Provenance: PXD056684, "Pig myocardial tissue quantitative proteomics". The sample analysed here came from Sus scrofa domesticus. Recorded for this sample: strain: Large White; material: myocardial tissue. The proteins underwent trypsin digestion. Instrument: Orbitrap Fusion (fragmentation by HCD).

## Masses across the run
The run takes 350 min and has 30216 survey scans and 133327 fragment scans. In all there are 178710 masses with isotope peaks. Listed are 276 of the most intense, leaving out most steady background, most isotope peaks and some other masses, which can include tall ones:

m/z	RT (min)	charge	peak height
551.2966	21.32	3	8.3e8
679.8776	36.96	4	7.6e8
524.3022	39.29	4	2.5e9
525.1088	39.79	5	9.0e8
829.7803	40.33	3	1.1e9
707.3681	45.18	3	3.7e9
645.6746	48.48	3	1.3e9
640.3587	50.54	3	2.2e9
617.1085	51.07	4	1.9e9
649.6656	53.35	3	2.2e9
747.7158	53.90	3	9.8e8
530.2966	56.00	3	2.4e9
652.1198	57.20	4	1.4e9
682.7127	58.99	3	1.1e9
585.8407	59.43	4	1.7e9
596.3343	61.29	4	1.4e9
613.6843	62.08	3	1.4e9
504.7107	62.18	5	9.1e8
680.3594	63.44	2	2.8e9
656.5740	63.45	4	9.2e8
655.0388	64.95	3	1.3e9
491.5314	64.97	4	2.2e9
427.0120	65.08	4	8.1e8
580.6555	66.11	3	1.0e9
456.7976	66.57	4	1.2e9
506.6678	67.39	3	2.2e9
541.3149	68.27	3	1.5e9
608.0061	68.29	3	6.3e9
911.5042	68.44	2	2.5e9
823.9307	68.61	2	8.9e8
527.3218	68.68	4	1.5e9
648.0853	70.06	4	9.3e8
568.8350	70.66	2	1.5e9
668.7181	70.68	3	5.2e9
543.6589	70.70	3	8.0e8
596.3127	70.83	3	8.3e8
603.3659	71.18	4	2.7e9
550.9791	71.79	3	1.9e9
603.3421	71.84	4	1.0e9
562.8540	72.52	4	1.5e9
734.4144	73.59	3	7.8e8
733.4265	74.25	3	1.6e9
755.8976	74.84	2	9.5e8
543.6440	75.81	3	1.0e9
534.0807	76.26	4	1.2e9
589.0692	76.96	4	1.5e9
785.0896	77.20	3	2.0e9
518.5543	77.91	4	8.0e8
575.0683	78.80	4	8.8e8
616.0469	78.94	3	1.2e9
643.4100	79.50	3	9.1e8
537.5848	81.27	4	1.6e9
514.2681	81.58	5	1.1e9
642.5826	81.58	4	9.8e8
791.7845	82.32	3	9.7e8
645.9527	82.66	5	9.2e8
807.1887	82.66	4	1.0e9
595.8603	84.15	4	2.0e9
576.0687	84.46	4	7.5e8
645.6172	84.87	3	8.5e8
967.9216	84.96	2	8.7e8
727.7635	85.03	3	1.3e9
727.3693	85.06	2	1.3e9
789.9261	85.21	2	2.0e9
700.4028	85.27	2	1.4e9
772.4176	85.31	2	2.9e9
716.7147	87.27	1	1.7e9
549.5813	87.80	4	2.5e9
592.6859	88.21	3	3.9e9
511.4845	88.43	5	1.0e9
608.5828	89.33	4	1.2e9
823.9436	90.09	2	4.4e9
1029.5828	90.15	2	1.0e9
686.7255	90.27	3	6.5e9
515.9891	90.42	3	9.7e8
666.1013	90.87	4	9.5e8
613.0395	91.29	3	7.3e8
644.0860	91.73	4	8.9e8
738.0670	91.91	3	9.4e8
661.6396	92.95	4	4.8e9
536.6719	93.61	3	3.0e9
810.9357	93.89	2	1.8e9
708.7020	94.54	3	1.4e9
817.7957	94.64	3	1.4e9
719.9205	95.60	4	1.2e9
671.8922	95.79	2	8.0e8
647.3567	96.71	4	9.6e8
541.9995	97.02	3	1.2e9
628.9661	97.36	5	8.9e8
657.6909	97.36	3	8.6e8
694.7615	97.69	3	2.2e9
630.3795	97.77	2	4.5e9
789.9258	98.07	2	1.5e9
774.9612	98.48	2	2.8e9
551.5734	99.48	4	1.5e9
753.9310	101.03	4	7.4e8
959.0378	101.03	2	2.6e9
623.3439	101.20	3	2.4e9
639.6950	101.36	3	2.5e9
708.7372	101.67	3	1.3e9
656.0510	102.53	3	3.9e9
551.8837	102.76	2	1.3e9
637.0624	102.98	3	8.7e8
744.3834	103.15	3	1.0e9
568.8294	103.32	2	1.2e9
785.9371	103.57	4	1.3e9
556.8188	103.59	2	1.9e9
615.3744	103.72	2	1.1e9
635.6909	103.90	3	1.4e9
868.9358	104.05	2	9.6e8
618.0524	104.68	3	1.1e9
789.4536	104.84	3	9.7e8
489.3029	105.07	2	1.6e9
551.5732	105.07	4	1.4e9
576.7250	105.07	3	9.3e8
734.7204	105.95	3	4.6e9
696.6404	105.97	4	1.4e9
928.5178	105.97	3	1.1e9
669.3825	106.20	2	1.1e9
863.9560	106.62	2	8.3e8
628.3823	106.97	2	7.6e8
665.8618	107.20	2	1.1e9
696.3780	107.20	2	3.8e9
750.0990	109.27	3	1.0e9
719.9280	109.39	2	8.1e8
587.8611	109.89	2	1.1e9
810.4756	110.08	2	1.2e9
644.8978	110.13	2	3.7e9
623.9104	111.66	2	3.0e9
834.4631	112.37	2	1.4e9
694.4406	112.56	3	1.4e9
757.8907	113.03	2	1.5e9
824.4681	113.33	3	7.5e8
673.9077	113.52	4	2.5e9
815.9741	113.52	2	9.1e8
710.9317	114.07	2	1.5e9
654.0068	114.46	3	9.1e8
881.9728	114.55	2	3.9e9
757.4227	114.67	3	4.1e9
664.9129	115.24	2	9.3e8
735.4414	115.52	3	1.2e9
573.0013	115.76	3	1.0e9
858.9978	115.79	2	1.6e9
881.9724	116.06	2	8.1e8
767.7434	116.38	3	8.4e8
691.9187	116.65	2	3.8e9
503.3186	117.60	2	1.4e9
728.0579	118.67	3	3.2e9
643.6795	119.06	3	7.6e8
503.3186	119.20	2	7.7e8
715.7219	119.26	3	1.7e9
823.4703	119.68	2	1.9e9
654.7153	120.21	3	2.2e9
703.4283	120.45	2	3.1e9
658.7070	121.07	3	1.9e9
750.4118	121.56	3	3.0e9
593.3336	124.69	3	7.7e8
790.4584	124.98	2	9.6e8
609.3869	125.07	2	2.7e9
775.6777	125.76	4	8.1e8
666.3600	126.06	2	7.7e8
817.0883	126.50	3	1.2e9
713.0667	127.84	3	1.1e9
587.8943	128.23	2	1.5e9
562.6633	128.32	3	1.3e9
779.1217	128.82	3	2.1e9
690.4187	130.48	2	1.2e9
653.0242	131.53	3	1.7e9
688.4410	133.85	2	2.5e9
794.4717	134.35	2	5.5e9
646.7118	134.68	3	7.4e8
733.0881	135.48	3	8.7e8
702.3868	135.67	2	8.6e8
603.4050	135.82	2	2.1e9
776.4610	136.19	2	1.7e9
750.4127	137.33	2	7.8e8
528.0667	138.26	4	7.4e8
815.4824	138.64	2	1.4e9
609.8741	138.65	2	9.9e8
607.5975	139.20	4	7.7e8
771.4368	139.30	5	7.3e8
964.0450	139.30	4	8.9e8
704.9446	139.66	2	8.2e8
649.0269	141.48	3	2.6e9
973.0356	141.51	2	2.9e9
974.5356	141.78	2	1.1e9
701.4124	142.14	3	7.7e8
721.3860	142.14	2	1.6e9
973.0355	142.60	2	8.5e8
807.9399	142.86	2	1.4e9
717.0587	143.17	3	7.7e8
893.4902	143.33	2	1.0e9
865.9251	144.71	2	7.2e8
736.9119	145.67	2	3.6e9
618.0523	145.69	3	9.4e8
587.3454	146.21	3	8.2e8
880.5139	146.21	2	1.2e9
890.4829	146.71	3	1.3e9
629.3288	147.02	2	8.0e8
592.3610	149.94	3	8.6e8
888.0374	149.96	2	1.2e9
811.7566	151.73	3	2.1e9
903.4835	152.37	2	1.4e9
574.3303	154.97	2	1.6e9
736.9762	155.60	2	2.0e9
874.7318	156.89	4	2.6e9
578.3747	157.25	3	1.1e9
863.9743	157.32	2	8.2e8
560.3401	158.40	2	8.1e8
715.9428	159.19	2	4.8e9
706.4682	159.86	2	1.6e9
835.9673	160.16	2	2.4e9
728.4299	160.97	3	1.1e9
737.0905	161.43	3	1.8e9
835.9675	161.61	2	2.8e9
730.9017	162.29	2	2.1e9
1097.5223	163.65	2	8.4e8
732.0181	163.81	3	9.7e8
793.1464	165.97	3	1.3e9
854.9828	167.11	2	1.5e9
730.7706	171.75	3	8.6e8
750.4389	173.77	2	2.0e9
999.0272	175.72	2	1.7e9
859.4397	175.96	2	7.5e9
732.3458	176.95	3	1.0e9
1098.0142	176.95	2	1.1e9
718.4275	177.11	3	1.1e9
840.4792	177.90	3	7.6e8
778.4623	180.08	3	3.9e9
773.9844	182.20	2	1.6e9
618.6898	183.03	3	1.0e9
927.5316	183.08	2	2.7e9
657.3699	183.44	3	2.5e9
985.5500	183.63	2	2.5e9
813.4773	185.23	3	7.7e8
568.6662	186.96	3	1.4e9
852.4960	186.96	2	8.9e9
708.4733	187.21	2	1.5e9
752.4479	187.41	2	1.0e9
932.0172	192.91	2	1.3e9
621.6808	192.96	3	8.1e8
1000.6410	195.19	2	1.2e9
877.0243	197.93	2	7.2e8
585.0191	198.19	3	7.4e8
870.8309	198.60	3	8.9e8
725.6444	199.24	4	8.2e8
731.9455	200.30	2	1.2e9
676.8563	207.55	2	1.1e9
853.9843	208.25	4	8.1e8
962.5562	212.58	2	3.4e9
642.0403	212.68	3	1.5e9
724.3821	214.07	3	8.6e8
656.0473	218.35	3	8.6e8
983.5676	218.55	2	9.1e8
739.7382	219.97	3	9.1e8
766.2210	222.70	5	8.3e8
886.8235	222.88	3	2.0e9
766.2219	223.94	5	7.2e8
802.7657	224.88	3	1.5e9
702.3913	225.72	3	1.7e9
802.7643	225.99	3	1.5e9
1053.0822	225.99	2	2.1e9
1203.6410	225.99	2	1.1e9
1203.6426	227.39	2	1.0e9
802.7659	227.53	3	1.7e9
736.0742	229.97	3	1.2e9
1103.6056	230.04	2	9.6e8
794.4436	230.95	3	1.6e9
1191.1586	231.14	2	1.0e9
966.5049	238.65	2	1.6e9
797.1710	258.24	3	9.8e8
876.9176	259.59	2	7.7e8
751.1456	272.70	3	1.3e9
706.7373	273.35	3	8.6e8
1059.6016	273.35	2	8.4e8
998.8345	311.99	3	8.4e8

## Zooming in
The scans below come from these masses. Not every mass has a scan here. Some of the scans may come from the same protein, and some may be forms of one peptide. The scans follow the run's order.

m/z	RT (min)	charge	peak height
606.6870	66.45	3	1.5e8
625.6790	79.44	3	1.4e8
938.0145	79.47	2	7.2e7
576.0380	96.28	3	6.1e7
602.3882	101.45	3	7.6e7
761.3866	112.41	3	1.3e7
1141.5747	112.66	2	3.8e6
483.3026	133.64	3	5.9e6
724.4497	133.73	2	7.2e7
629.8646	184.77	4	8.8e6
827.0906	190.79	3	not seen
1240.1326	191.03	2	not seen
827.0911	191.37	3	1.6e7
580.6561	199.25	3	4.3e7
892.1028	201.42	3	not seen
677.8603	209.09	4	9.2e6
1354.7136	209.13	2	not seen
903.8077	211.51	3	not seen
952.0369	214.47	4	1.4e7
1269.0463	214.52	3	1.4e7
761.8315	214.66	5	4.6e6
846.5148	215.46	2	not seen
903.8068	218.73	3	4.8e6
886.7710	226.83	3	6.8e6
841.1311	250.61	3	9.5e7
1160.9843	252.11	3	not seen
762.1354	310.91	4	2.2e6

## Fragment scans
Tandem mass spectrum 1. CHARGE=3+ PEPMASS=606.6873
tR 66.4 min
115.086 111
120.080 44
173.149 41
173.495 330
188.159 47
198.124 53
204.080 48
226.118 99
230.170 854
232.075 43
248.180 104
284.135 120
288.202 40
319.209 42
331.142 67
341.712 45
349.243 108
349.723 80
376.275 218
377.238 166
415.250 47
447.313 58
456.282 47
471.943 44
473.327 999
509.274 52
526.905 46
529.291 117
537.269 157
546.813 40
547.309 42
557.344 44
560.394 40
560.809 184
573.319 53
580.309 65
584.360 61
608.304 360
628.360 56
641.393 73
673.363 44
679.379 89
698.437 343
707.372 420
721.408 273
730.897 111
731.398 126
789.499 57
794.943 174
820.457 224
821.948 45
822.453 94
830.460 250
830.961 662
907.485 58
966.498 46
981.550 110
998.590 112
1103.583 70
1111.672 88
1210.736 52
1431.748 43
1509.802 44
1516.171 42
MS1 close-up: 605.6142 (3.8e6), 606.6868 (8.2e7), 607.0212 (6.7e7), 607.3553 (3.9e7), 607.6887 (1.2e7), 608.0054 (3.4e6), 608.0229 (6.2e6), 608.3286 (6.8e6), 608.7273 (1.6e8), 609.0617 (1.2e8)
Likeliest peptide: [TMT6plex]-FC[Carbamidomethyl]AVISGRPQPK[TMT6plex]
Probability correct: 0.99
Protein: Titin (A0A8D1CN76)
Fragment assignments: imm. F (120.080); PQ-CO internal (198.124); C[Carbamidomethyl]A-CO internal (204.080); PQ internal (226.118); whole tag (230.170); C[Carbamidomethyl]A internal (232.075); C[Carbamidomethyl]AV internal (331.142); a1 (349.243); y4^2 (349.723); y1 (376.275); b1 (377.238); y6^2 (456.282); y2 (473.327); a2 (509.274); b2 (537.269); b8^2 (560.809); a3 (580.309); y3-NH3 (584.360); b3 (608.304); y10^2 (641.393); b10^2 (673.363); a4 (679.379); y4 (698.437); b4 (707.372); y11^2 (721.408); b5 (820.457); b6 (907.485); y7 (998.590); b8-NH3 (1103.583); y8 (1111.672); y9 (1210.736)

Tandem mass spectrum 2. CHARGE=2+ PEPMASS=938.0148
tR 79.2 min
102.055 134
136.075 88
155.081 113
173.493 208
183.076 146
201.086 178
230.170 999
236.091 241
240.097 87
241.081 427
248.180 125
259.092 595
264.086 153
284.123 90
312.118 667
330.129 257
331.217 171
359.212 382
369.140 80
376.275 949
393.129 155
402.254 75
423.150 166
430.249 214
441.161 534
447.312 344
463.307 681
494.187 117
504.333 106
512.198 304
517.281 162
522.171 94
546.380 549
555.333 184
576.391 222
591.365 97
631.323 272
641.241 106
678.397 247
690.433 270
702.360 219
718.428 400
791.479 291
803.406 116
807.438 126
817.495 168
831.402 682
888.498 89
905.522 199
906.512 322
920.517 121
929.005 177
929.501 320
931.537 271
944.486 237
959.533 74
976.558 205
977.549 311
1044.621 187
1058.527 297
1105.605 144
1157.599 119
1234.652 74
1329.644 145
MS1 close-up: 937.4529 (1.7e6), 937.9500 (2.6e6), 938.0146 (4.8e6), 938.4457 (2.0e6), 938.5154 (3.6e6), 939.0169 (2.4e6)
Likeliest peptide: [TMT6plex]-EASNAEINVGDVAK[TMT6plex]
Probability correct: 0.99
Protein: Titin (A0A8D1CN76)
Fragment assignments: imm. E (102.055); whole tag (230.170); a1 (331.217); b1 (359.212); y1 (376.275); a2 (402.254); b2 (430.249); y2 (447.312); b3 (517.281); y3 (546.380); b4 (631.323); b5 (702.360); y5 (718.428); a6 (803.406); y6 (817.495); b6 (831.402); p-H2O^2 (929.005); p-NH3^2 (929.501); y7 (931.537); b7 (944.486); y8 (1044.621); b8 (1058.527); b9 (1157.599); b11 (1329.644)

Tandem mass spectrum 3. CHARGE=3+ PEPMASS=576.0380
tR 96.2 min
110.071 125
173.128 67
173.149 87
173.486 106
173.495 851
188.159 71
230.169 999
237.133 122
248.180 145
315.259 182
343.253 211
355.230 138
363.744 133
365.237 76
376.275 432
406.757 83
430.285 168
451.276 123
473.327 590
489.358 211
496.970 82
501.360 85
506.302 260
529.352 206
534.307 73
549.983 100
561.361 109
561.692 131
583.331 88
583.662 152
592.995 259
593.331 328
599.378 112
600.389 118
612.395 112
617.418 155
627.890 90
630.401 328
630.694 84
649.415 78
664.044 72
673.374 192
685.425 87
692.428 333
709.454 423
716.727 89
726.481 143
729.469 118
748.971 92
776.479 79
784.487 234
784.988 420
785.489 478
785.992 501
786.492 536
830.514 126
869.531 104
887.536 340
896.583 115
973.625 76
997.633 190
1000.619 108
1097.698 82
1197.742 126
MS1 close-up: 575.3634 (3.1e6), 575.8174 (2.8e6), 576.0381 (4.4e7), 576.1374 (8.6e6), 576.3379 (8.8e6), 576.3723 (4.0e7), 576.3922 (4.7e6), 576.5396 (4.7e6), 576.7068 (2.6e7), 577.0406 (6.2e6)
Likeliest peptide: [TMT6plex]-LSVTVTGIPRPK[TMT6plex]
Probability correct: 0.99
Protein: Titin (A0A8D1CN76)
Fragment assignments: whole tag (230.169); a1 (315.259); b1 (343.253); y4-NH3^2 (355.230); y4^2 (363.744); y1 (376.275); b2 (430.285); y2 (473.327); a3 (501.360); b3 (529.352); y9^2 (599.378); b4-H2O (612.395); b4 (630.401); y11^2 (692.428); y4-NH3 (709.454); y4 (726.481); b5 (729.469); b6 (830.514); b7-H2O (869.531); b7 (887.536); y6 (896.583); y7 (997.633); b8 (1000.619); y9 (1197.742)

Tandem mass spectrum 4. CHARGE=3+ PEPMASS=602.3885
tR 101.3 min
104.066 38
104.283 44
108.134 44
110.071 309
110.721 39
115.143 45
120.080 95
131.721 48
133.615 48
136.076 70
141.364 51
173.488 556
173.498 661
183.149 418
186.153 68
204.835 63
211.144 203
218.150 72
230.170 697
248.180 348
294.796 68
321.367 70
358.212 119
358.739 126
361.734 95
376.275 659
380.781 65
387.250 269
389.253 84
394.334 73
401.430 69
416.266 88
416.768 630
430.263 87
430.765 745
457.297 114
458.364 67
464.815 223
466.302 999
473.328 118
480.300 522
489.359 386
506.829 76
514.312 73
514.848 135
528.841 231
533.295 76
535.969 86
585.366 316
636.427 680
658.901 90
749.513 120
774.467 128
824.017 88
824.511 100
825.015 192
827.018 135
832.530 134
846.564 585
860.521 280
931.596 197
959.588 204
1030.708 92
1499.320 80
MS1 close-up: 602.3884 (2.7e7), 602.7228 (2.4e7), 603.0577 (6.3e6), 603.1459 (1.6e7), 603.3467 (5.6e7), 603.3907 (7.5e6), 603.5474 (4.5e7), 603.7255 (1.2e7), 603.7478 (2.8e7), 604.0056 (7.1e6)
Likeliest peptide: [TMT6plex]-K[TMT6plex]EGSVPIFIK[TMT6plex]
Probability correct: 0.99
Protein: Titin (A0A8D1CN76)
Fragment assignments: imm. F (120.080); whole tag (230.170); PIF internal (358.212); b2^2 (358.739); y1 (376.275); b3^2 (387.250); b4^2 (430.765); b5^2 (480.300); y2 (489.359); b7^2 (585.366); y3 (636.427); b8^2 (658.901); y4 (749.513); a4 (832.530); y5 (846.564); b4 (860.521); a5 (931.596); b5 (959.588)

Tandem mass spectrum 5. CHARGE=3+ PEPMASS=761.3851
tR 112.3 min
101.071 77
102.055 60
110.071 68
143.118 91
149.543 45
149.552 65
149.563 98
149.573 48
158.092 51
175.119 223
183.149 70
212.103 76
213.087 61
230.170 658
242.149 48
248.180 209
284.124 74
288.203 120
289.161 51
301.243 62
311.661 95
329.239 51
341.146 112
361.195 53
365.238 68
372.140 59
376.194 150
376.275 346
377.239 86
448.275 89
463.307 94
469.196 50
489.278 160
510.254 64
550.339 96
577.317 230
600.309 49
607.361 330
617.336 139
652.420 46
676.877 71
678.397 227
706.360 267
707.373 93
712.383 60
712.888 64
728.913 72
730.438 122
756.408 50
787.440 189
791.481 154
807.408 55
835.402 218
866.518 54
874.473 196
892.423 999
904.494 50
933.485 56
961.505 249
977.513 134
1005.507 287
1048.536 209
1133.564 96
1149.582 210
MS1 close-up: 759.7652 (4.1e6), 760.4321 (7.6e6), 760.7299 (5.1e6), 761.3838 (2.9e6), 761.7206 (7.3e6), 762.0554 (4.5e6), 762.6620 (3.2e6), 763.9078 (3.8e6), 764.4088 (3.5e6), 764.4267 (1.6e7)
Likeliest peptide: [TMT6plex]-FAEEEGLQTSSSGLQLSNR
Probability correct: 0.99
Protein: Titin (A0A8D1CN76)
Fragment assignments: imm. Q (101.071); imm. E (102.055); y1-NH3 (158.092); y1 (175.119); whole tag (230.170); LQ internal (242.149); y2 (289.161); y3 (376.194); b1 (377.239); b2 (448.275); y4 (489.278); b3 (577.317); y5-NH3 (600.309); y5 (617.336); b4 (706.360); y7 (787.440); a5 (807.408); b5 (835.402); y8 (874.473); b6 (892.423); y9 (961.505); a7 (977.513); b7 (1005.507); y10 (1048.536); b8 (1133.564); y11 (1149.582)

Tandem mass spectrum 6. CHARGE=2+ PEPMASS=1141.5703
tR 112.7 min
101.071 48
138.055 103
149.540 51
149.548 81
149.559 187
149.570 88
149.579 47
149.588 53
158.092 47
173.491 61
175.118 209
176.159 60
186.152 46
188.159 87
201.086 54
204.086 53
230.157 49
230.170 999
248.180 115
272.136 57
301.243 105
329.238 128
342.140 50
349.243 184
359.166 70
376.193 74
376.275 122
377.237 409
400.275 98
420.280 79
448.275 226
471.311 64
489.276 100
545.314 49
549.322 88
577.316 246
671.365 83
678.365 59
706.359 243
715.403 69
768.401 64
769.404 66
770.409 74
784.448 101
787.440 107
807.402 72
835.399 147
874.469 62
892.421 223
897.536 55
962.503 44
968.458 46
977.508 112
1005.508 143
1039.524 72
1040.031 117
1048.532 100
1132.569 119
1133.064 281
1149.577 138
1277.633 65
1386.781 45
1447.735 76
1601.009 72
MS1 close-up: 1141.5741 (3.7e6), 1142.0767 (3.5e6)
Same neutral mass as scan 5, in a different charge state and at about the same time. Shared peaks include scan 5's b7, y1, y3, y4, y7, y8, y10 and y11.
Likeliest peptide: [TMT6plex]-FAEEEGLQTSSSGLQLSNR
Probability correct: 0.90
Protein: Titin (A0A8D1CN76)
Fragment assignments: imm. Q (101.071); y1-NH3 (158.092); y1 (175.118); AE internal (201.086); whole tag (230.170); y2-NH3 (272.136); a1 (349.243); y3-NH3 (359.166); y3 (376.193); b1 (377.237); a2 (420.280); b2 (448.275); y4 (489.276); a3 (549.322); b3 (577.316); a4 (678.365); b4 (706.359); y7-NH3 (770.409); y7 (787.440); a5 (807.402); b5 (835.399); y8 (874.469); b6 (892.421); a7 (977.508); b7 (1005.508); y10 (1048.532); p-H2O^2 (1132.569); p-NH3^2 (1133.064); y11 (1149.577); y12 (1277.633); y14 (1447.735)

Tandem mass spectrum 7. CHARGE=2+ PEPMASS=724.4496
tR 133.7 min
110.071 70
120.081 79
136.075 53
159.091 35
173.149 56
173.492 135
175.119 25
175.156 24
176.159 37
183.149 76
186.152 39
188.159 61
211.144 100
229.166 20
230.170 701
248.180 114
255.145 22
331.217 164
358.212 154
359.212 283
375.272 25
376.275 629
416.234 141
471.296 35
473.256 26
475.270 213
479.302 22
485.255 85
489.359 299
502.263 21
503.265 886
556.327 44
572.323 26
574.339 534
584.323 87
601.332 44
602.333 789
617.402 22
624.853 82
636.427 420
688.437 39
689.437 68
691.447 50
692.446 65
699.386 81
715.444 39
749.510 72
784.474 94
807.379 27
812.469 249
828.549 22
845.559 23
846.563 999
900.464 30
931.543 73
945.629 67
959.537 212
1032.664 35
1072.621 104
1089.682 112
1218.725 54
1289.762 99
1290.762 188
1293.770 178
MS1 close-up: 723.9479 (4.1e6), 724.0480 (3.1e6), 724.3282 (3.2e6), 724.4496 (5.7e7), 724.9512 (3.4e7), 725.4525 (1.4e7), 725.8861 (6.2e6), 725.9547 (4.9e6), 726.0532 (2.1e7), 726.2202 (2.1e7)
Compared with scan 4, the neutral mass is about 357.26 Da lighter. Recurring here: scan 4's y1, y2, y3, y4 and y5. Shifted by that mass: scan 4's b4 to 503.265 (b3 here), b5 to 602.333 (b4 here).
Likeliest peptide: [TMT6plex]-EGSVPIFIK[TMT6plex]
Probability correct: 0.99
Protein: Titin (A0A8D1CN76)
Fragment assignments: imm. F (120.081); PI-CO internal (183.149); PI internal (211.144); whole tag (230.170); a1 (331.217); PIF internal (358.212); b1 (359.212); y1 (376.275); b2 (416.234); PIFI internal (471.296); a3 (475.270); b3-H2O (485.255); y2 (489.359); b3 (503.265); a4 (574.339); b4-H2O (584.323); b4 (602.333); y3 (636.427); b5 (699.386); p-H2O^2 (715.444); y4 (749.510); a6 (784.474); b6 (812.469); y5 (846.563); a7 (931.543); y6 (945.629); b7 (959.537); y7 (1032.664); b8 (1072.621); y8 (1089.682)

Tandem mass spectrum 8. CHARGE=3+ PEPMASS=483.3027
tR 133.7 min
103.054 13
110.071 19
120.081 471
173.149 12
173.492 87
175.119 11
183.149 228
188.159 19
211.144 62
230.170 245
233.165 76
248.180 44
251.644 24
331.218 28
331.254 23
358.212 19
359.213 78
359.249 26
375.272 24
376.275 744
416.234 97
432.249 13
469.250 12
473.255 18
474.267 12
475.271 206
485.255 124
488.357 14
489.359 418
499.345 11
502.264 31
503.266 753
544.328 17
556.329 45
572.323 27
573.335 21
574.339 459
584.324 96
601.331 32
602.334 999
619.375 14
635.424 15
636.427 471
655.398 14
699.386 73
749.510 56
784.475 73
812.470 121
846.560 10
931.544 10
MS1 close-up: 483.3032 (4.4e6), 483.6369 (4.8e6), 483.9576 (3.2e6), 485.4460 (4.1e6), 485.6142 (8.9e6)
Same neutral mass as scan 7, in a different charge state and at about the same time. Recurring here: that scan's b4, b5, b6, y1, y2, y3, y4 and y5.
Likeliest peptide: [TMT6plex]-EGSVPIFIK[TMT6plex]
Probability correct: 0.99
Protein: Titin (A0A8D1CN76)
Fragment assignments: imm. F (120.081); PI-CO internal (183.149); PI internal (211.144); whole tag (230.170); a1 (331.218); PIF internal (358.212); b1 (359.213); y1-NH3 (359.249); y1 (376.275); b2 (416.234); a3 (475.271); b3-H2O (485.255); y2 (489.359); b3 (503.266); a4 (574.339); b4-H2O (584.324); b4 (602.334); y3 (636.427); b5 (699.386); y4 (749.510); a6 (784.475); b6 (812.470); y5 (846.560)

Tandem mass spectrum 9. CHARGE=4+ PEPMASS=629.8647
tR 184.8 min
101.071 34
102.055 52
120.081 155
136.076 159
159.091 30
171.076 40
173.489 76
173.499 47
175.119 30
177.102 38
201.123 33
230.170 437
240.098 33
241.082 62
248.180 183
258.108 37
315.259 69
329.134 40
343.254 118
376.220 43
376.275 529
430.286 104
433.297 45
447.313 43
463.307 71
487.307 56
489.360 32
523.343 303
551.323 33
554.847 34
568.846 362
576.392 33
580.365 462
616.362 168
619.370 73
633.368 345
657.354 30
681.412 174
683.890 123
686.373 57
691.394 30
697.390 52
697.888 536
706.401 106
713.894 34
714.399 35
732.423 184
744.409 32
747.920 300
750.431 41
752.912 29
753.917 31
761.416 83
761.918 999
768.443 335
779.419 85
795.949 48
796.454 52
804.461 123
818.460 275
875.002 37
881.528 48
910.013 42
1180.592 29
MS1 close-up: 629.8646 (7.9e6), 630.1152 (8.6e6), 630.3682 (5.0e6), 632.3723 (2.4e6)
Likeliest peptide: [TMT6plex]-ISWYK[TMT6plex]EEQLLSTGFK[TMT6plex]
Probability correct: 0.99
Protein: Titin (A0A8D1CN76)
Fragment assignments: imm. Q (101.071); imm. E (102.055); imm. F (120.081); imm. Y (136.076); imm. W (159.091); LS internal (201.123); whole tag (230.170); EQ-H2O internal (240.098); EQ internal (258.108); a1 (315.259); b1 (343.254); y1 (376.275); b2 (430.286); K[TMT6plex]E internal (487.307); y2 (523.343); b5^2 (568.846); y3 (580.365); b3 (616.362); b6^2 (633.368); y4 (681.412); b7^2 (697.888); K[TMT6plex]EEQ internal (744.409); y5-H2O (750.431); b8-H2O^2 (752.912); b4-H2O (761.416); b8^2 (761.918); y5 (768.443); b9^2 (818.460); b10^2 (875.002); y6 (881.528); b11-NH3^2 (910.013)

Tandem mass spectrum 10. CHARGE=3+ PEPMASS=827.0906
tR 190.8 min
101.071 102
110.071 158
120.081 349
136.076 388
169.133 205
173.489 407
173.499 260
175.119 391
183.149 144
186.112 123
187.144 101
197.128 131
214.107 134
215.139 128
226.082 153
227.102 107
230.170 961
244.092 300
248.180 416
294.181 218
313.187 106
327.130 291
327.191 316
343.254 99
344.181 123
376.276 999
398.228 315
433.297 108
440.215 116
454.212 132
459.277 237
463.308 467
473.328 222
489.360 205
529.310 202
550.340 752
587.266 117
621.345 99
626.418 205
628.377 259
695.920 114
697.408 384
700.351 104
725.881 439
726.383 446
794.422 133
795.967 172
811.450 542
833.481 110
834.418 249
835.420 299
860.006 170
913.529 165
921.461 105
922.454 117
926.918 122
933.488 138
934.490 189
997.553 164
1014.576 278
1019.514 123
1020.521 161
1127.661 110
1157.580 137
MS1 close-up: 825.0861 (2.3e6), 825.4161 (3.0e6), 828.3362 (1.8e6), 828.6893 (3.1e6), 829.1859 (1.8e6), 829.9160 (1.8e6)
Likeliest peptide: NETLELLSEPPVC[Carbamidomethyl]SVNFSSK[TMT6plex]
Probability correct: 0.99
Protein: Titin (A0A8D1CN76)
Fragment assignments: imm. F (120.081); b2-H2O (226.082); whole tag (230.170); b2 (244.092); PPV internal (294.181); b3-H2O (327.130); ETL internal (344.181); y1 (376.276); b4-H2O (440.215); PPVC[Carbamidomethyl] internal (454.212); y2 (463.308); y3 (550.340); b5 (587.266); y4 (697.408); b6 (700.351); y11^2 (725.881); y11^2 isotope (726.383); y5-NH3 (794.422); y5 (811.450); y7 (997.553); y8 (1157.580)

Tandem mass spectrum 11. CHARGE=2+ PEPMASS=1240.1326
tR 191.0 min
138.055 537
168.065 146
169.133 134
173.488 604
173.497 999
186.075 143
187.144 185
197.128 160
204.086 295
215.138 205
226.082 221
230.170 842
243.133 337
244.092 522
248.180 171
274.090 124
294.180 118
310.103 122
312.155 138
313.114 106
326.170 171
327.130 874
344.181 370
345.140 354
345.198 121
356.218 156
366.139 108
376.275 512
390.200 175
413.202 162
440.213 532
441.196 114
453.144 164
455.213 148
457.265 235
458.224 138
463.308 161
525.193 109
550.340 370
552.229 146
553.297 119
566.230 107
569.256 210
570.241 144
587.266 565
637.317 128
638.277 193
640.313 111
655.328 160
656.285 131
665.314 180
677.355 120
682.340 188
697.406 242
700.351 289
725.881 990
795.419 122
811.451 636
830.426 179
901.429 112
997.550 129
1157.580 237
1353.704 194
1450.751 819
The same neutral mass as scan 10, at another charge and at about the same time. Recurring here: that scan's y1, y2, y3, y4, y5, y7, y8 and y11^2.
Likeliest peptide: NETLELLSEPPVC[Carbamidomethyl]SVNFSSK[TMT6plex]
Probability correct: 0.99
Protein: Titin (A0A8D1CN76)
Fragment assignments: PV-CO internal (169.133); TL-CO internal (187.144); PV internal (197.128); TL internal (215.138); b2-H2O (226.082); whole tag (230.170); LE internal (243.133); b2 (244.092); PPV internal (294.180); ETL-H2O internal (326.170); b3-H2O (327.130); ETL internal (344.181); b3 (345.140); LEL internal (356.218); y1 (376.275); b4-H2O (440.213); b4-NH3 (441.196); TLEL internal (457.265); b4 (458.224); y2 (463.308); y3 (550.340); b5-H2O (569.256); b5-NH3 (570.241); b5 (587.266); PPVC[Carbamidomethyl]SV internal (640.313); y10^2 (677.355); b6-H2O (682.340); y4 (697.406); b6 (700.351); y11^2 (725.881); b7-H2O (795.419); y5 (811.451); y7 (997.550); y8 (1157.580); y10 (1353.704); y11 (1450.751)

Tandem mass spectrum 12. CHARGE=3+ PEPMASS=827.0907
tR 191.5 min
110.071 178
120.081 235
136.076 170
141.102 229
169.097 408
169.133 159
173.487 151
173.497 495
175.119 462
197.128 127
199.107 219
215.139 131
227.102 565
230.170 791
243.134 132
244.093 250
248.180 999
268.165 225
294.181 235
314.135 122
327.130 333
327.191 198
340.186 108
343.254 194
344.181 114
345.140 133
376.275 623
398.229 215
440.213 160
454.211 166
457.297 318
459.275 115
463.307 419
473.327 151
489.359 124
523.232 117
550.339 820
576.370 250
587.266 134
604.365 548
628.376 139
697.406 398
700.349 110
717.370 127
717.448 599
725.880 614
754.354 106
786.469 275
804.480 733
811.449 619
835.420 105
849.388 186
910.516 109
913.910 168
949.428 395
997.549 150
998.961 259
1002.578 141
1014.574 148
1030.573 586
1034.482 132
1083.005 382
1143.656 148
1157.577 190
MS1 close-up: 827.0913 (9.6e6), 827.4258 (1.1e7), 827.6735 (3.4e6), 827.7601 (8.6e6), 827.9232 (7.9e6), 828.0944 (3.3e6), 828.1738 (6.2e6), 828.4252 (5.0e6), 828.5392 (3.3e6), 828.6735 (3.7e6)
The same precursor as scan 10. Recurring here: scan 10's y1, y2, y3, y4, y5, y7, y8 and y11^2.
Likeliest peptide: NETLELLSEPPVC[Carbamidomethyl]SVNFSSK[TMT6plex]
Probability correct: 0.99
Protein: Titin (A0A8D1CN76)
Fragment assignments: imm. F (120.081); whole tag (230.170); b2 (244.093); PPV internal (294.181); SEP internal (314.135); b3-H2O (327.130); ETL internal (344.181); b3 (345.140); y1 (376.275); b4-H2O (440.213); PPVC[Carbamidomethyl] internal (454.211); y2 (463.307); y3 (550.339); b5 (587.266); y4 (697.406); b6 (700.349); y11-NH3^2 (717.370); y11^2 (725.880); y5 (811.449); y6 (910.516); y7 (997.549); y8 (1157.577)

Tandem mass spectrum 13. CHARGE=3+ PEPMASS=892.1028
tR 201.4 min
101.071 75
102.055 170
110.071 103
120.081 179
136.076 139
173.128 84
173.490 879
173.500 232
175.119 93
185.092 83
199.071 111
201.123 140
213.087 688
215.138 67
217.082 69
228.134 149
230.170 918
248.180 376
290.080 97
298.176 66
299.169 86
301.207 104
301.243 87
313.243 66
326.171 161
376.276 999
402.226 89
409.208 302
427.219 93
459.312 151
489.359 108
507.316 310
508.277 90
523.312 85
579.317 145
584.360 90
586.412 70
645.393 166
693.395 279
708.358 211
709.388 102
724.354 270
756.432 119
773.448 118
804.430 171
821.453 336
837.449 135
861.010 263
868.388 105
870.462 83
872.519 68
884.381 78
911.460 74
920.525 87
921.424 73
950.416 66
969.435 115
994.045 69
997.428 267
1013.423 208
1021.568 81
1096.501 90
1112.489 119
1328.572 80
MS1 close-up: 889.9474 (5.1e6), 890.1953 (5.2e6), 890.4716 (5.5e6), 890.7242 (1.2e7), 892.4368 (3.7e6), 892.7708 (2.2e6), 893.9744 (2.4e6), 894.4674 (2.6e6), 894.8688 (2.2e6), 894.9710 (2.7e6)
Likeliest peptide: [TMT6plex]-AM[Oxidation]FEC[Carbamidomethyl]EVSEPDITVQWMK[TMT6plex]
Probability correct: 0.99
Protein: Titin (A0A8D1CN76)
Fragment assignments: imm. Q (101.071); imm. E (102.055); imm. F (120.081); whole tag (230.170); b1 (301.207); PDI internal (326.171); y1 (376.276); PDIT internal (427.219); y2 (507.316); y3 (693.395); b4 (724.354); y4-NH3 (804.430); y4 (821.453); b5 (884.381); y5 (920.525); b6 (1013.423); y6 (1021.568); b7 (1112.489); b9 (1328.572)

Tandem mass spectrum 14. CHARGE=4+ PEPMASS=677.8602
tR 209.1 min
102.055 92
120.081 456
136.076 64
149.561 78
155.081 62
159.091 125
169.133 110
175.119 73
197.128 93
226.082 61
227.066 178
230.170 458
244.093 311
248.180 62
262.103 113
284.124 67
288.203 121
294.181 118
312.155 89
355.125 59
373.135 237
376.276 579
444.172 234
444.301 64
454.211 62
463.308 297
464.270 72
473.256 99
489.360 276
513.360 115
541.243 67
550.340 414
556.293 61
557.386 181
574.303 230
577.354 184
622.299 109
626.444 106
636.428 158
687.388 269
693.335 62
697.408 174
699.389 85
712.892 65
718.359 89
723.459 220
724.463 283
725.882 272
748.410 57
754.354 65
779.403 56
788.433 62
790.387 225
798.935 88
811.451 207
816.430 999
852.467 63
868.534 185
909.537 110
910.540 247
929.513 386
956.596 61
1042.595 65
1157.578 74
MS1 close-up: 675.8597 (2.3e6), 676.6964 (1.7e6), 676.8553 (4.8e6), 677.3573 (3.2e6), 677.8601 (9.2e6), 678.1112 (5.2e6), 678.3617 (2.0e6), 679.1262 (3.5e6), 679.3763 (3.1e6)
Against scan 11, this peptide measures about 229.16 Da heavier. Shared peaks include that scan's y1, y2, y3, y4, y5, y8 and y11^2. Shifted by that mass: scan 11's b2 to 473.256, b3 to 574.303, b4 to 687.388, b5 to 816.430, b6 to 929.513.
Likeliest peptide: [TMT6plex]-NETLELLSEPPVC[Carbamidomethyl]SVNFSSK[TMT6plex]
Probability correct: 0.99
Protein: Titin (A0A8D1CN76)
Fragment assignments: imm. E (102.055); imm. F (120.081); PV-CO internal (169.133); PV internal (197.128); whole tag (230.170); PPV internal (294.181); y1 (376.276); PPVC[Carbamidomethyl] internal (454.211); y2 (463.308); b2 (473.256); PPVC[Carbamidomethyl]S internal (541.243); y3 (550.340); b3-H2O (556.293); b3 (574.303); b4 (687.388); y4 (697.408); y11^2 (725.882); a5 (788.433); y5 (811.451); b5 (816.430); b6 (929.513); b7 (1042.595); y8 (1157.578)

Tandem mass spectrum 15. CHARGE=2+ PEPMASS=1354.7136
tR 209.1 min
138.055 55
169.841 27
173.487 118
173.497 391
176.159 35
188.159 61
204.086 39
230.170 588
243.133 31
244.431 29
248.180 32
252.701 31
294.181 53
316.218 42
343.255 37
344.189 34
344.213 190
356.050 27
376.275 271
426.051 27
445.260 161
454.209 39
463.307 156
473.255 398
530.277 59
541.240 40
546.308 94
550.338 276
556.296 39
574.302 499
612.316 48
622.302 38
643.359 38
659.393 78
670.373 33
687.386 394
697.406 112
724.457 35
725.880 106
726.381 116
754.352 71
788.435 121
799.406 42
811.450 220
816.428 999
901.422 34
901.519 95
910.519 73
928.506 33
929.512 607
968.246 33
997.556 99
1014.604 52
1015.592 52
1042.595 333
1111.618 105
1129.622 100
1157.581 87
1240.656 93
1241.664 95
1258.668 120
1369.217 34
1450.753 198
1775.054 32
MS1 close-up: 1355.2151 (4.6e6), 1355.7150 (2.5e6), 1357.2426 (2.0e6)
Same neutral mass as scan 14, in a different charge state and at about the same time. Recurring here: that scan's b7, y1, y2, y3, y4, y5, y8 and y11^2.
Likeliest peptide: [TMT6plex]-NETLELLSEPPVC[Carbamidomethyl]SVNFSSK[TMT6plex]
Probability correct: 0.99
Protein: Titin (A0A8D1CN76)
Fragment assignments: whole tag (230.170); LE internal (243.133); PPV internal (294.181); a1 (316.218); b1 (344.213); y1 (376.275); a2 (445.260); PPVC[Carbamidomethyl] internal (454.209); y2 (463.307); b2 (473.255); PPVC[Carbamidomethyl]S internal (541.240); a3 (546.308); y3 (550.338); b3-H2O (556.296); b3 (574.302); a4 (659.393); b4 (687.386); y4 (697.406); y11^2 (725.880); y11^2 isotope (726.381); a5 (788.435); b5-NH3 (799.406); y5 (811.450); b5 (816.428); a6 (901.519); y6 (910.519); b6 (929.512); y7 (997.556); a7 (1014.604); b7 (1042.595); b8-H2O (1111.618); b8 (1129.622); y8 (1157.581); b9-H2O (1240.656); b9-H2O isotope (1241.664); b9 (1258.668); y11 (1450.753)

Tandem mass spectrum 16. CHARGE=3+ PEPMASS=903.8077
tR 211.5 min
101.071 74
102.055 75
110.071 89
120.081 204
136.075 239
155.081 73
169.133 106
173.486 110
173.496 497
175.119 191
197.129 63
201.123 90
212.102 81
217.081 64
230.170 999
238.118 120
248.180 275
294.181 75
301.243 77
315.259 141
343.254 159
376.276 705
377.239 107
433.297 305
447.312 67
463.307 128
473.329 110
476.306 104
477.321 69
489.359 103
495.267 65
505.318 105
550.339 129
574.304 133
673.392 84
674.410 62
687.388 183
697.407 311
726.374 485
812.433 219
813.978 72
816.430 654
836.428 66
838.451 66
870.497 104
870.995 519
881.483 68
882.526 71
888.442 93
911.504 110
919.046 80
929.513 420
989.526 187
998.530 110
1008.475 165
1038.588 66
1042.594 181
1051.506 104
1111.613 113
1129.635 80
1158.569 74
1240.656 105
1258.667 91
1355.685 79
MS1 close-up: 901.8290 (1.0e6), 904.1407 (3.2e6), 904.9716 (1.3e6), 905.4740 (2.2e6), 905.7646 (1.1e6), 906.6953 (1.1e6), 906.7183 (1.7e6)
Compared with scan 15, this peptide measures about 0.99 Da heavier. Shared peaks include scan 15's b6, b7, b8, b9, y1, y2, y3 and y4. Moved by the same mass, divided by the ion's charge: scan 15's y5 to 812.433, y6 to 911.504, y7 to 998.530, y8 to 1158.569, y11^2 to 726.374.
Likeliest peptide: [TMT6plex]-NETLELLSEPPVC[Carbamidomethyl]SVN[Deamidated]FSSK[TMT6plex]
Probability correct: 0.99
Protein: Titin (A0A8D1CN76)
Fragment assignments: imm. E (102.055); imm. F (120.081); PV-CO internal (169.133); PV internal (197.129); LS internal (201.123); SE internal (217.081); whole tag (230.170); PPV internal (294.181); y1 (376.276); y2 (463.307); y3 (550.339); b3 (574.304); b4 (687.388); y4 (697.407); y11^2 (726.374); y5 (812.433); b5 (816.430); y6 (911.504); b6 (929.513); y7 (998.530); b7 (1042.594); b8-H2O (1111.613); b8 (1129.635); y8 (1158.569); b9-H2O (1240.656); b9 (1258.667)

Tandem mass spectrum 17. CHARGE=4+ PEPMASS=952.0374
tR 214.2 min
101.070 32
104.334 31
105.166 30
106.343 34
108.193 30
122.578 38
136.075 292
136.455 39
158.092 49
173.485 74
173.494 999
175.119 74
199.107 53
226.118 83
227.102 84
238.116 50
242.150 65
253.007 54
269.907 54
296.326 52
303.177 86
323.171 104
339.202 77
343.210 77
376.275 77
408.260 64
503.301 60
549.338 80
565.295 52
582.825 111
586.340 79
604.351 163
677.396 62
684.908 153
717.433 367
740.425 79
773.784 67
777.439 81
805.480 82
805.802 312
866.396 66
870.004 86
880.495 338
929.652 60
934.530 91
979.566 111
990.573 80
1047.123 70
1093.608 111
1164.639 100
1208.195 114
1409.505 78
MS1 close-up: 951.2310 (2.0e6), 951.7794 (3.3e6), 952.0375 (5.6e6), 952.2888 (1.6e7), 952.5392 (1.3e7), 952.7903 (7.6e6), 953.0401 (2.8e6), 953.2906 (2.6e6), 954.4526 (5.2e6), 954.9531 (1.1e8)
Likeliest peptide: [TMT6plex]-SSVTLYVNAPEPPQILQELQPVTVQSGK[TMT6plex]PAR
Probability correct: 0.99
Protein: Titin (A0A8D1CN76)
Fragment assignments: imm. Q (101.070); imm. Y (136.075); y1-NH3 (158.092); y1 (175.119); PE-CO internal (199.107); PQ internal (226.118); PE internal (227.102); QI internal (242.150); PPQ internal (323.171); PQI internal (339.202); y3 (343.210); b3 (503.301); PPQIL internal (549.338); b4-H2O (586.340); b4 (604.351); PPQILQ internal (677.396); y11^2 (684.908); b5 (717.433); y12-NH3^2 (740.425); y13^2 (805.480); y20^3 (805.802); y14^2 (870.004); b6 (880.495); b7 (979.566); y16^2 (990.573); y17^2 (1047.123); b8 (1093.608); b9 (1164.639); y20^2 (1208.195)

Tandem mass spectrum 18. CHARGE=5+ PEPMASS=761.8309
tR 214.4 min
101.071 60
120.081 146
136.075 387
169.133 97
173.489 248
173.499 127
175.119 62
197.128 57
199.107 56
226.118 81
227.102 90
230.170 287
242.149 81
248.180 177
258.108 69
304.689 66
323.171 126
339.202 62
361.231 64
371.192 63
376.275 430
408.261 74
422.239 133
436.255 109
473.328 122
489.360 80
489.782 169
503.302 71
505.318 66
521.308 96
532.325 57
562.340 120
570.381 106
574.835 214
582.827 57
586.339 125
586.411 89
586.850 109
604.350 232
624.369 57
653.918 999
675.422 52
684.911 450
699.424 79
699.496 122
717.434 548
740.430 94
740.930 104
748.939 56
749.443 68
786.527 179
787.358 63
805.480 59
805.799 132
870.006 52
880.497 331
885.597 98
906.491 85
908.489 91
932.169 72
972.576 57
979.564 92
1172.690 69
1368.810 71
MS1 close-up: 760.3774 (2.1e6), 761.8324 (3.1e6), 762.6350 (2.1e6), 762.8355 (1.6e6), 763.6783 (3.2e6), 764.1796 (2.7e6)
Same neutral mass as scan 17, in a different charge state and at about the same time. Recurring here: scan 17's b5, b6, b7, y1, y11^2, y13^2, y14^2 and y20^3.
Likeliest peptide: [TMT6plex]-SSVTLYVNAPEPPQILQELQPVTVQSGK[TMT6plex]PAR
Probability correct: 0.90
Protein: Titin (A0A8D1CN76)
Fragment assignments: imm. Q (101.071); imm. Y (136.075); y1 (175.119); whole tag (230.170); PPQ internal (323.171); PQI internal (339.202); LQE internal (371.192); PPQI internal (436.255); b3 (503.302); b4-H2O (586.339); y9^2 (586.850); b4 (604.350); y11^2 (684.911); b5-H2O (699.424); b5 (717.434); y12-NH3^2 (740.430); y12-NH3^2 isotope (740.930); y12^2 (748.939); y12^2 isotope (749.443); y13^2 (805.480); y20^3 (805.799); y14^2 (870.006); b6 (880.497); y7 (972.576); b7 (979.564); y9 (1172.690); y11 (1368.810)

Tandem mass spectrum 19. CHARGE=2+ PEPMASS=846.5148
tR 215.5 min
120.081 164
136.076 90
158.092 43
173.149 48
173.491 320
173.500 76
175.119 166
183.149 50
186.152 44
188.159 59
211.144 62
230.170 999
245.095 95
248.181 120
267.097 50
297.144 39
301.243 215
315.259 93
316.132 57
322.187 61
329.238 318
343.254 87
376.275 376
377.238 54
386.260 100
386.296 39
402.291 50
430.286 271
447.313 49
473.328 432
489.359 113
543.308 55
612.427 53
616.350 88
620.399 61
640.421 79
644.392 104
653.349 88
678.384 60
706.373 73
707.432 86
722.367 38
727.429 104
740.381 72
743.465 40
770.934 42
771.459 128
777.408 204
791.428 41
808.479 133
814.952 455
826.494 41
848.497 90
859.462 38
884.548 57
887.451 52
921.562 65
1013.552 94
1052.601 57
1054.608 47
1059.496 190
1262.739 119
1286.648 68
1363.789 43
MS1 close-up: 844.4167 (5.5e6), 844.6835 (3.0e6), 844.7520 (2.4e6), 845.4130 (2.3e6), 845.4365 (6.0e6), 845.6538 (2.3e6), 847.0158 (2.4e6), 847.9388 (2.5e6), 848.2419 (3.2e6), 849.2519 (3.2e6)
Likeliest peptide: [TMT6plex]-VTPIMITSMLK[TMT6plex]
Probability correct: 0.99
Protein: Titin (A0A8D1CN76)
Fragment assignments: whole tag (230.170); a1 (301.243); b1 (329.238); y1 (376.275); a2 (402.291); b2 (430.286); y2 (489.359); a4 (612.427); y3 (620.399); b4 (640.421); y4 (707.432); a5 (743.465); b5 (771.459); y5 (808.479); b6 (884.548); y6 (921.562); y7 (1052.601); b8-H2O (1054.608); y9 (1262.739); y10 (1363.789)

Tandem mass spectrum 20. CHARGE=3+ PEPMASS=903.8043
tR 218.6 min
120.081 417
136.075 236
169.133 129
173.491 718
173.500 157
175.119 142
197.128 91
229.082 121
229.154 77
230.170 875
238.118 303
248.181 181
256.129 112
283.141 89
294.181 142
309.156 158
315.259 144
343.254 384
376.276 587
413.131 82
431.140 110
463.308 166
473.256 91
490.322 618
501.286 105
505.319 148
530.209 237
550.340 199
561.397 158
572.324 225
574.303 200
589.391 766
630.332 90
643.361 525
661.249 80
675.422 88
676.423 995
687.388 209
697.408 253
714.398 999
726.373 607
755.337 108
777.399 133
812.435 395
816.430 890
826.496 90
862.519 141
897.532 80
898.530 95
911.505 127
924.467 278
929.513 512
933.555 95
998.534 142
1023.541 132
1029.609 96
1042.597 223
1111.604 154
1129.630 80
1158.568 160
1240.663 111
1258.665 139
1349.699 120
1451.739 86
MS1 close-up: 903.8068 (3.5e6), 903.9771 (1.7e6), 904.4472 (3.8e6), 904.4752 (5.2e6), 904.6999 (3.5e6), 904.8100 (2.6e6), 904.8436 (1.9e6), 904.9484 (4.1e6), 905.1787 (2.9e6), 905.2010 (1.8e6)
The same precursor as scan 16, but 7 min later. The peaks in common include that scan's y2, y3, y4, y5, y6, y7, y8 and y11^2.
Likeliest peptide: [TMT6plex]-NETLELLSEPPVC[Carbamidomethyl]SVN[Deamidated]FSSK[TMT6plex]
Probability correct: 0.99
Protein: Titin (A0A8D1CN76)
Fragment assignments: imm. F (120.081); whole tag (230.170); PPV internal (294.181); y1 (376.276); y2 (463.308); b2 (473.256); y3 (550.340); b3 (574.303); b4 (687.388); y4 (697.408); y11^2 (726.373); y5 (812.435); b5 (816.430); y6 (911.505); b6 (929.513); y7 (998.534); b7 (1042.597); b8 (1129.630); y8 (1158.568); b9-H2O (1240.663); b9 (1258.665); y11 (1451.739)

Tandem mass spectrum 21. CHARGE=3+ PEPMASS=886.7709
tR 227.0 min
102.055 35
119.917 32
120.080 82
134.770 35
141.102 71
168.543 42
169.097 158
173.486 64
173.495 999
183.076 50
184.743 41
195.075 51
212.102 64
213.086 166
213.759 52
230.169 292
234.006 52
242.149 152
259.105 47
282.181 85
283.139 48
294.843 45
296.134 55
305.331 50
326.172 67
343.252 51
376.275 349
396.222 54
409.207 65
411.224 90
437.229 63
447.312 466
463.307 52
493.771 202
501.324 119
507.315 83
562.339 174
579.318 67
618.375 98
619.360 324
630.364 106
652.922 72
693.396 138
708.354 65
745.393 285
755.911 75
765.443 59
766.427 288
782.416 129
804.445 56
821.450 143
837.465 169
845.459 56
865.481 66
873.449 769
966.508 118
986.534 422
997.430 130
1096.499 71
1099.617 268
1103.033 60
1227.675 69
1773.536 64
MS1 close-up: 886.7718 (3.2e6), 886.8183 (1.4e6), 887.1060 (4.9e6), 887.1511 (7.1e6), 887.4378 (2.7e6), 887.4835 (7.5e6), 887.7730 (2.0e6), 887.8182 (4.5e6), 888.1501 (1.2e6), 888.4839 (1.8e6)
Compared with scan 13, this peptide measures about 16.00 Da lighter. Shared peaks include scan 13's y1, y2, y3 and y4. Moved by the same mass: scan 13's b4 to 708.354, b6 to 997.430, b7 to 1096.499.
Likeliest peptide: [TMT6plex]-AMFEC[Carbamidomethyl]EVSEPDITVQWMK[TMT6plex]
Probability correct: 0.90
Protein: Titin (A0A8D1CN76)
Fragment assignments: imm. E (102.055); imm. F (120.080); whole tag (230.169); y1 (376.275); y4^2 (411.224); y2 (507.315); b3 (579.318); y3 (693.396); b4 (708.354); y4 (821.450); b6 (997.430); b7 (1096.499)

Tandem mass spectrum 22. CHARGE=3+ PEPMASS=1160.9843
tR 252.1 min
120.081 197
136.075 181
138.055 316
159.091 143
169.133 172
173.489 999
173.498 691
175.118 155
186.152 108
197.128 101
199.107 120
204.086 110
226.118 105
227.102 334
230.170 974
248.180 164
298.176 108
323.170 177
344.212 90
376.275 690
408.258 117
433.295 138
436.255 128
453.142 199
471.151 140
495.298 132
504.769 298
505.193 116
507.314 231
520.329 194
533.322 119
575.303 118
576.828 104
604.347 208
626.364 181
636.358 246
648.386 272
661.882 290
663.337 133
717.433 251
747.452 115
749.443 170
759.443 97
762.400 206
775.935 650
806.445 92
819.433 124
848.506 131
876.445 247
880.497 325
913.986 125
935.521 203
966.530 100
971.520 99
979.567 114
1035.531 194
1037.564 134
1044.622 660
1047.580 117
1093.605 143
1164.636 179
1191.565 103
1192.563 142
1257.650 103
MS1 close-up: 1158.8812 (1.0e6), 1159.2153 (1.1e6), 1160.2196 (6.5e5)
Compared with scan 18, the neutral mass is about 324.19 Da lighter. The peaks in common include scan 18's b4, b5, b6 and b7. Shifted by that mass: scan 18's y7 to 648.386 (y4 here), y9 to 848.506 (y6 here), y11 to 1044.622 (y8 here).
Likeliest peptide: [TMT6plex]-SSVTLYVNAPEPPQILQELQPVTVQSGK[TMT6plex]
Probability correct: 0.90
Protein: Titin (A0A8D1CN76)
Fragment assignments: imm. Y (136.075); whole tag (230.170); PVT internal (298.176); PPQ internal (323.170); y1 (376.275); y2 (433.295); PPQI internal (436.255); y3 (520.329); b4 (604.347); y4 (648.386); b5 (717.433); y5 (747.452); y6 (848.506); b6 (880.497); b7 (979.567); y8 (1044.622); b8 (1093.605); b9 (1164.636)

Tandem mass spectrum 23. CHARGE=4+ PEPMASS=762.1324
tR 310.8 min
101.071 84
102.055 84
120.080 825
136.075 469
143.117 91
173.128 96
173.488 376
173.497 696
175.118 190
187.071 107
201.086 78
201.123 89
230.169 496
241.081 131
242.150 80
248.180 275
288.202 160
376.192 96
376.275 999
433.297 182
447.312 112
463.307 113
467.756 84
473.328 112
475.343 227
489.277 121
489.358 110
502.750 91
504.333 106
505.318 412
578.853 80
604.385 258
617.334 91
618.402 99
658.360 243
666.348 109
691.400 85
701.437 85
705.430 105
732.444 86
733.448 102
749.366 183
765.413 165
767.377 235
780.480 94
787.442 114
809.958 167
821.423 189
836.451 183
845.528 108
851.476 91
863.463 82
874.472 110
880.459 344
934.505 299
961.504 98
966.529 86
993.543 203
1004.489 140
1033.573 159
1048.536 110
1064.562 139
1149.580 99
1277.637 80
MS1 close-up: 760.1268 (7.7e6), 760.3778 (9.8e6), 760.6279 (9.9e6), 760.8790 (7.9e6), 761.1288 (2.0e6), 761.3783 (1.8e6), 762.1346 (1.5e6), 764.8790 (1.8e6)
Compared with scan 5, the neutral mass is about 763.37 Da heavier. Recurring here: that scan's y3, y4, y5, y7, y8, y9, y10 and y11.
Likeliest peptide: [TMT6plex]-EFSSSLLFAEEEGLQTSSSGLQLSNR
Probability correct: 0.99
Protein: Titin (A0A8D1CN76)
Fragment assignments: imm. Q (101.071); imm. E (102.055); imm. F (120.080); y1 (175.118); whole tag (230.169); y3 (376.192); y4 (489.277); y5 (617.334); b5-H2O (749.366); b5 (767.377); y7 (787.442); y8 (874.472); b6 (880.459); y9 (961.504); b7 (993.543); y10 (1048.536); y11 (1149.580); y12 (1277.637)

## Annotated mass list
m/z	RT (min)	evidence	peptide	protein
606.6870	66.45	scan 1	[TMT6plex]-FC[Carbamidomethyl]AVISGRPQPK[TMT6plex]	Titin (A0A8D1CN76)
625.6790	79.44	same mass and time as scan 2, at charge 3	[TMT6plex]-EASNAEINVGDVAK[TMT6plex]	Titin (A0A8D1CN76)
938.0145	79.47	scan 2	[TMT6plex]-EASNAEINVGDVAK[TMT6plex]	Titin (A0A8D1CN76)
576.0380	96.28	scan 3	[TMT6plex]-LSVTVTGIPRPK[TMT6plex]	Titin (A0A8D1CN76)
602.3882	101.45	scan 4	[TMT6plex]-K[TMT6plex]EGSVPIFIK[TMT6plex]	Titin (A0A8D1CN76)
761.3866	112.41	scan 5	[TMT6plex]-FAEEEGLQTSSSGLQLSNR	Titin (A0A8D1CN76)
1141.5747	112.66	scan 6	[TMT6plex]-FAEEEGLQTSSSGLQLSNR	Titin (A0A8D1CN76)
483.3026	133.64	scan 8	[TMT6plex]-EGSVPIFIK[TMT6plex]	Titin (A0A8D1CN76)
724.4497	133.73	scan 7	[TMT6plex]-EGSVPIFIK[TMT6plex]	Titin (A0A8D1CN76)
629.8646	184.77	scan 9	[TMT6plex]-ISWYK[TMT6plex]EEQLLSTGFK[TMT6plex]	Titin (A0A8D1CN76)
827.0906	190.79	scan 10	NETLELLSEPPVC[Carbamidomethyl]SVNFSSK[TMT6plex]	Titin (A0A8D1CN76)
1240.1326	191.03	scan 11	NETLELLSEPPVC[Carbamidomethyl]SVNFSSK[TMT6plex]	Titin (A0A8D1CN76)
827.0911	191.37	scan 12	NETLELLSEPPVC[Carbamidomethyl]SVNFSSK[TMT6plex]	Titin (A0A8D1CN76)
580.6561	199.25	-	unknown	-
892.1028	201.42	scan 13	[TMT6plex]-AM[Oxidation]FEC[Carbamidomethyl]EVSEPDITVQWMK[TMT6plex]	Titin (A0A8D1CN76)
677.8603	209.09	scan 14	[TMT6plex]-NETLELLSEPPVC[Carbamidomethyl]SVNFSSK[TMT6plex]	Titin (A0A8D1CN76)
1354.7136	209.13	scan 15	[TMT6plex]-NETLELLSEPPVC[Carbamidomethyl]SVNFSSK[TMT6plex]	Titin (A0A8D1CN76)
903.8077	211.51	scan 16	[TMT6plex]-NETLELLSEPPVC[Carbamidomethyl]SVN[Deamidated]FSSK[TMT6plex]	Titin (A0A8D1CN76)
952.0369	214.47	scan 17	[TMT6plex]-SSVTLYVNAPEPPQILQELQPVTVQSGK[TMT6plex]PAR	Titin (A0A8D1CN76)
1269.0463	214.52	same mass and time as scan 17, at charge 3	[TMT6plex]-SSVTLYVNAPEPPQILQELQPVTVQSGK[TMT6plex]PAR	Titin (A0A8D1CN76)
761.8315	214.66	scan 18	[TMT6plex]-SSVTLYVNAPEPPQILQELQPVTVQSGK[TMT6plex]PAR	Titin (A0A8D1CN76)
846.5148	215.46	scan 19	[TMT6plex]-VTPIMITSMLK[TMT6plex]	Titin (A0A8D1CN76)
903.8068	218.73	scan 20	[TMT6plex]-NETLELLSEPPVC[Carbamidomethyl]SVN[Deamidated]FSSK[TMT6plex]	Titin (A0A8D1CN76)
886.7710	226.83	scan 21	[TMT6plex]-AMFEC[Carbamidomethyl]EVSEPDITVQWMK[TMT6plex]	Titin (A0A8D1CN76)
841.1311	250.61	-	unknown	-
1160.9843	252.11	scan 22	[TMT6plex]-SSVTLYVNAPEPPQILQELQPVTVQSGK[TMT6plex]	Titin (A0A8D1CN76)
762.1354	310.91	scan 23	[TMT6plex]-EFSSSLLFAEEEGLQTSSSGLQLSNR	Titin (A0A8D1CN76)

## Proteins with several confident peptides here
- Scans 1, 2, 3, 4, 5, 6, 7, 8, 9, 10, 11, 12, 13, 14, 15, 16, 17, 18, 19, 20, 21, 22 and 23: 13 peptides of Titin (A0A8D1CN76). These scans cover residues 2905-2915, 3014-3031, 3166-3223 and 3514-3595 of its 27023 residues.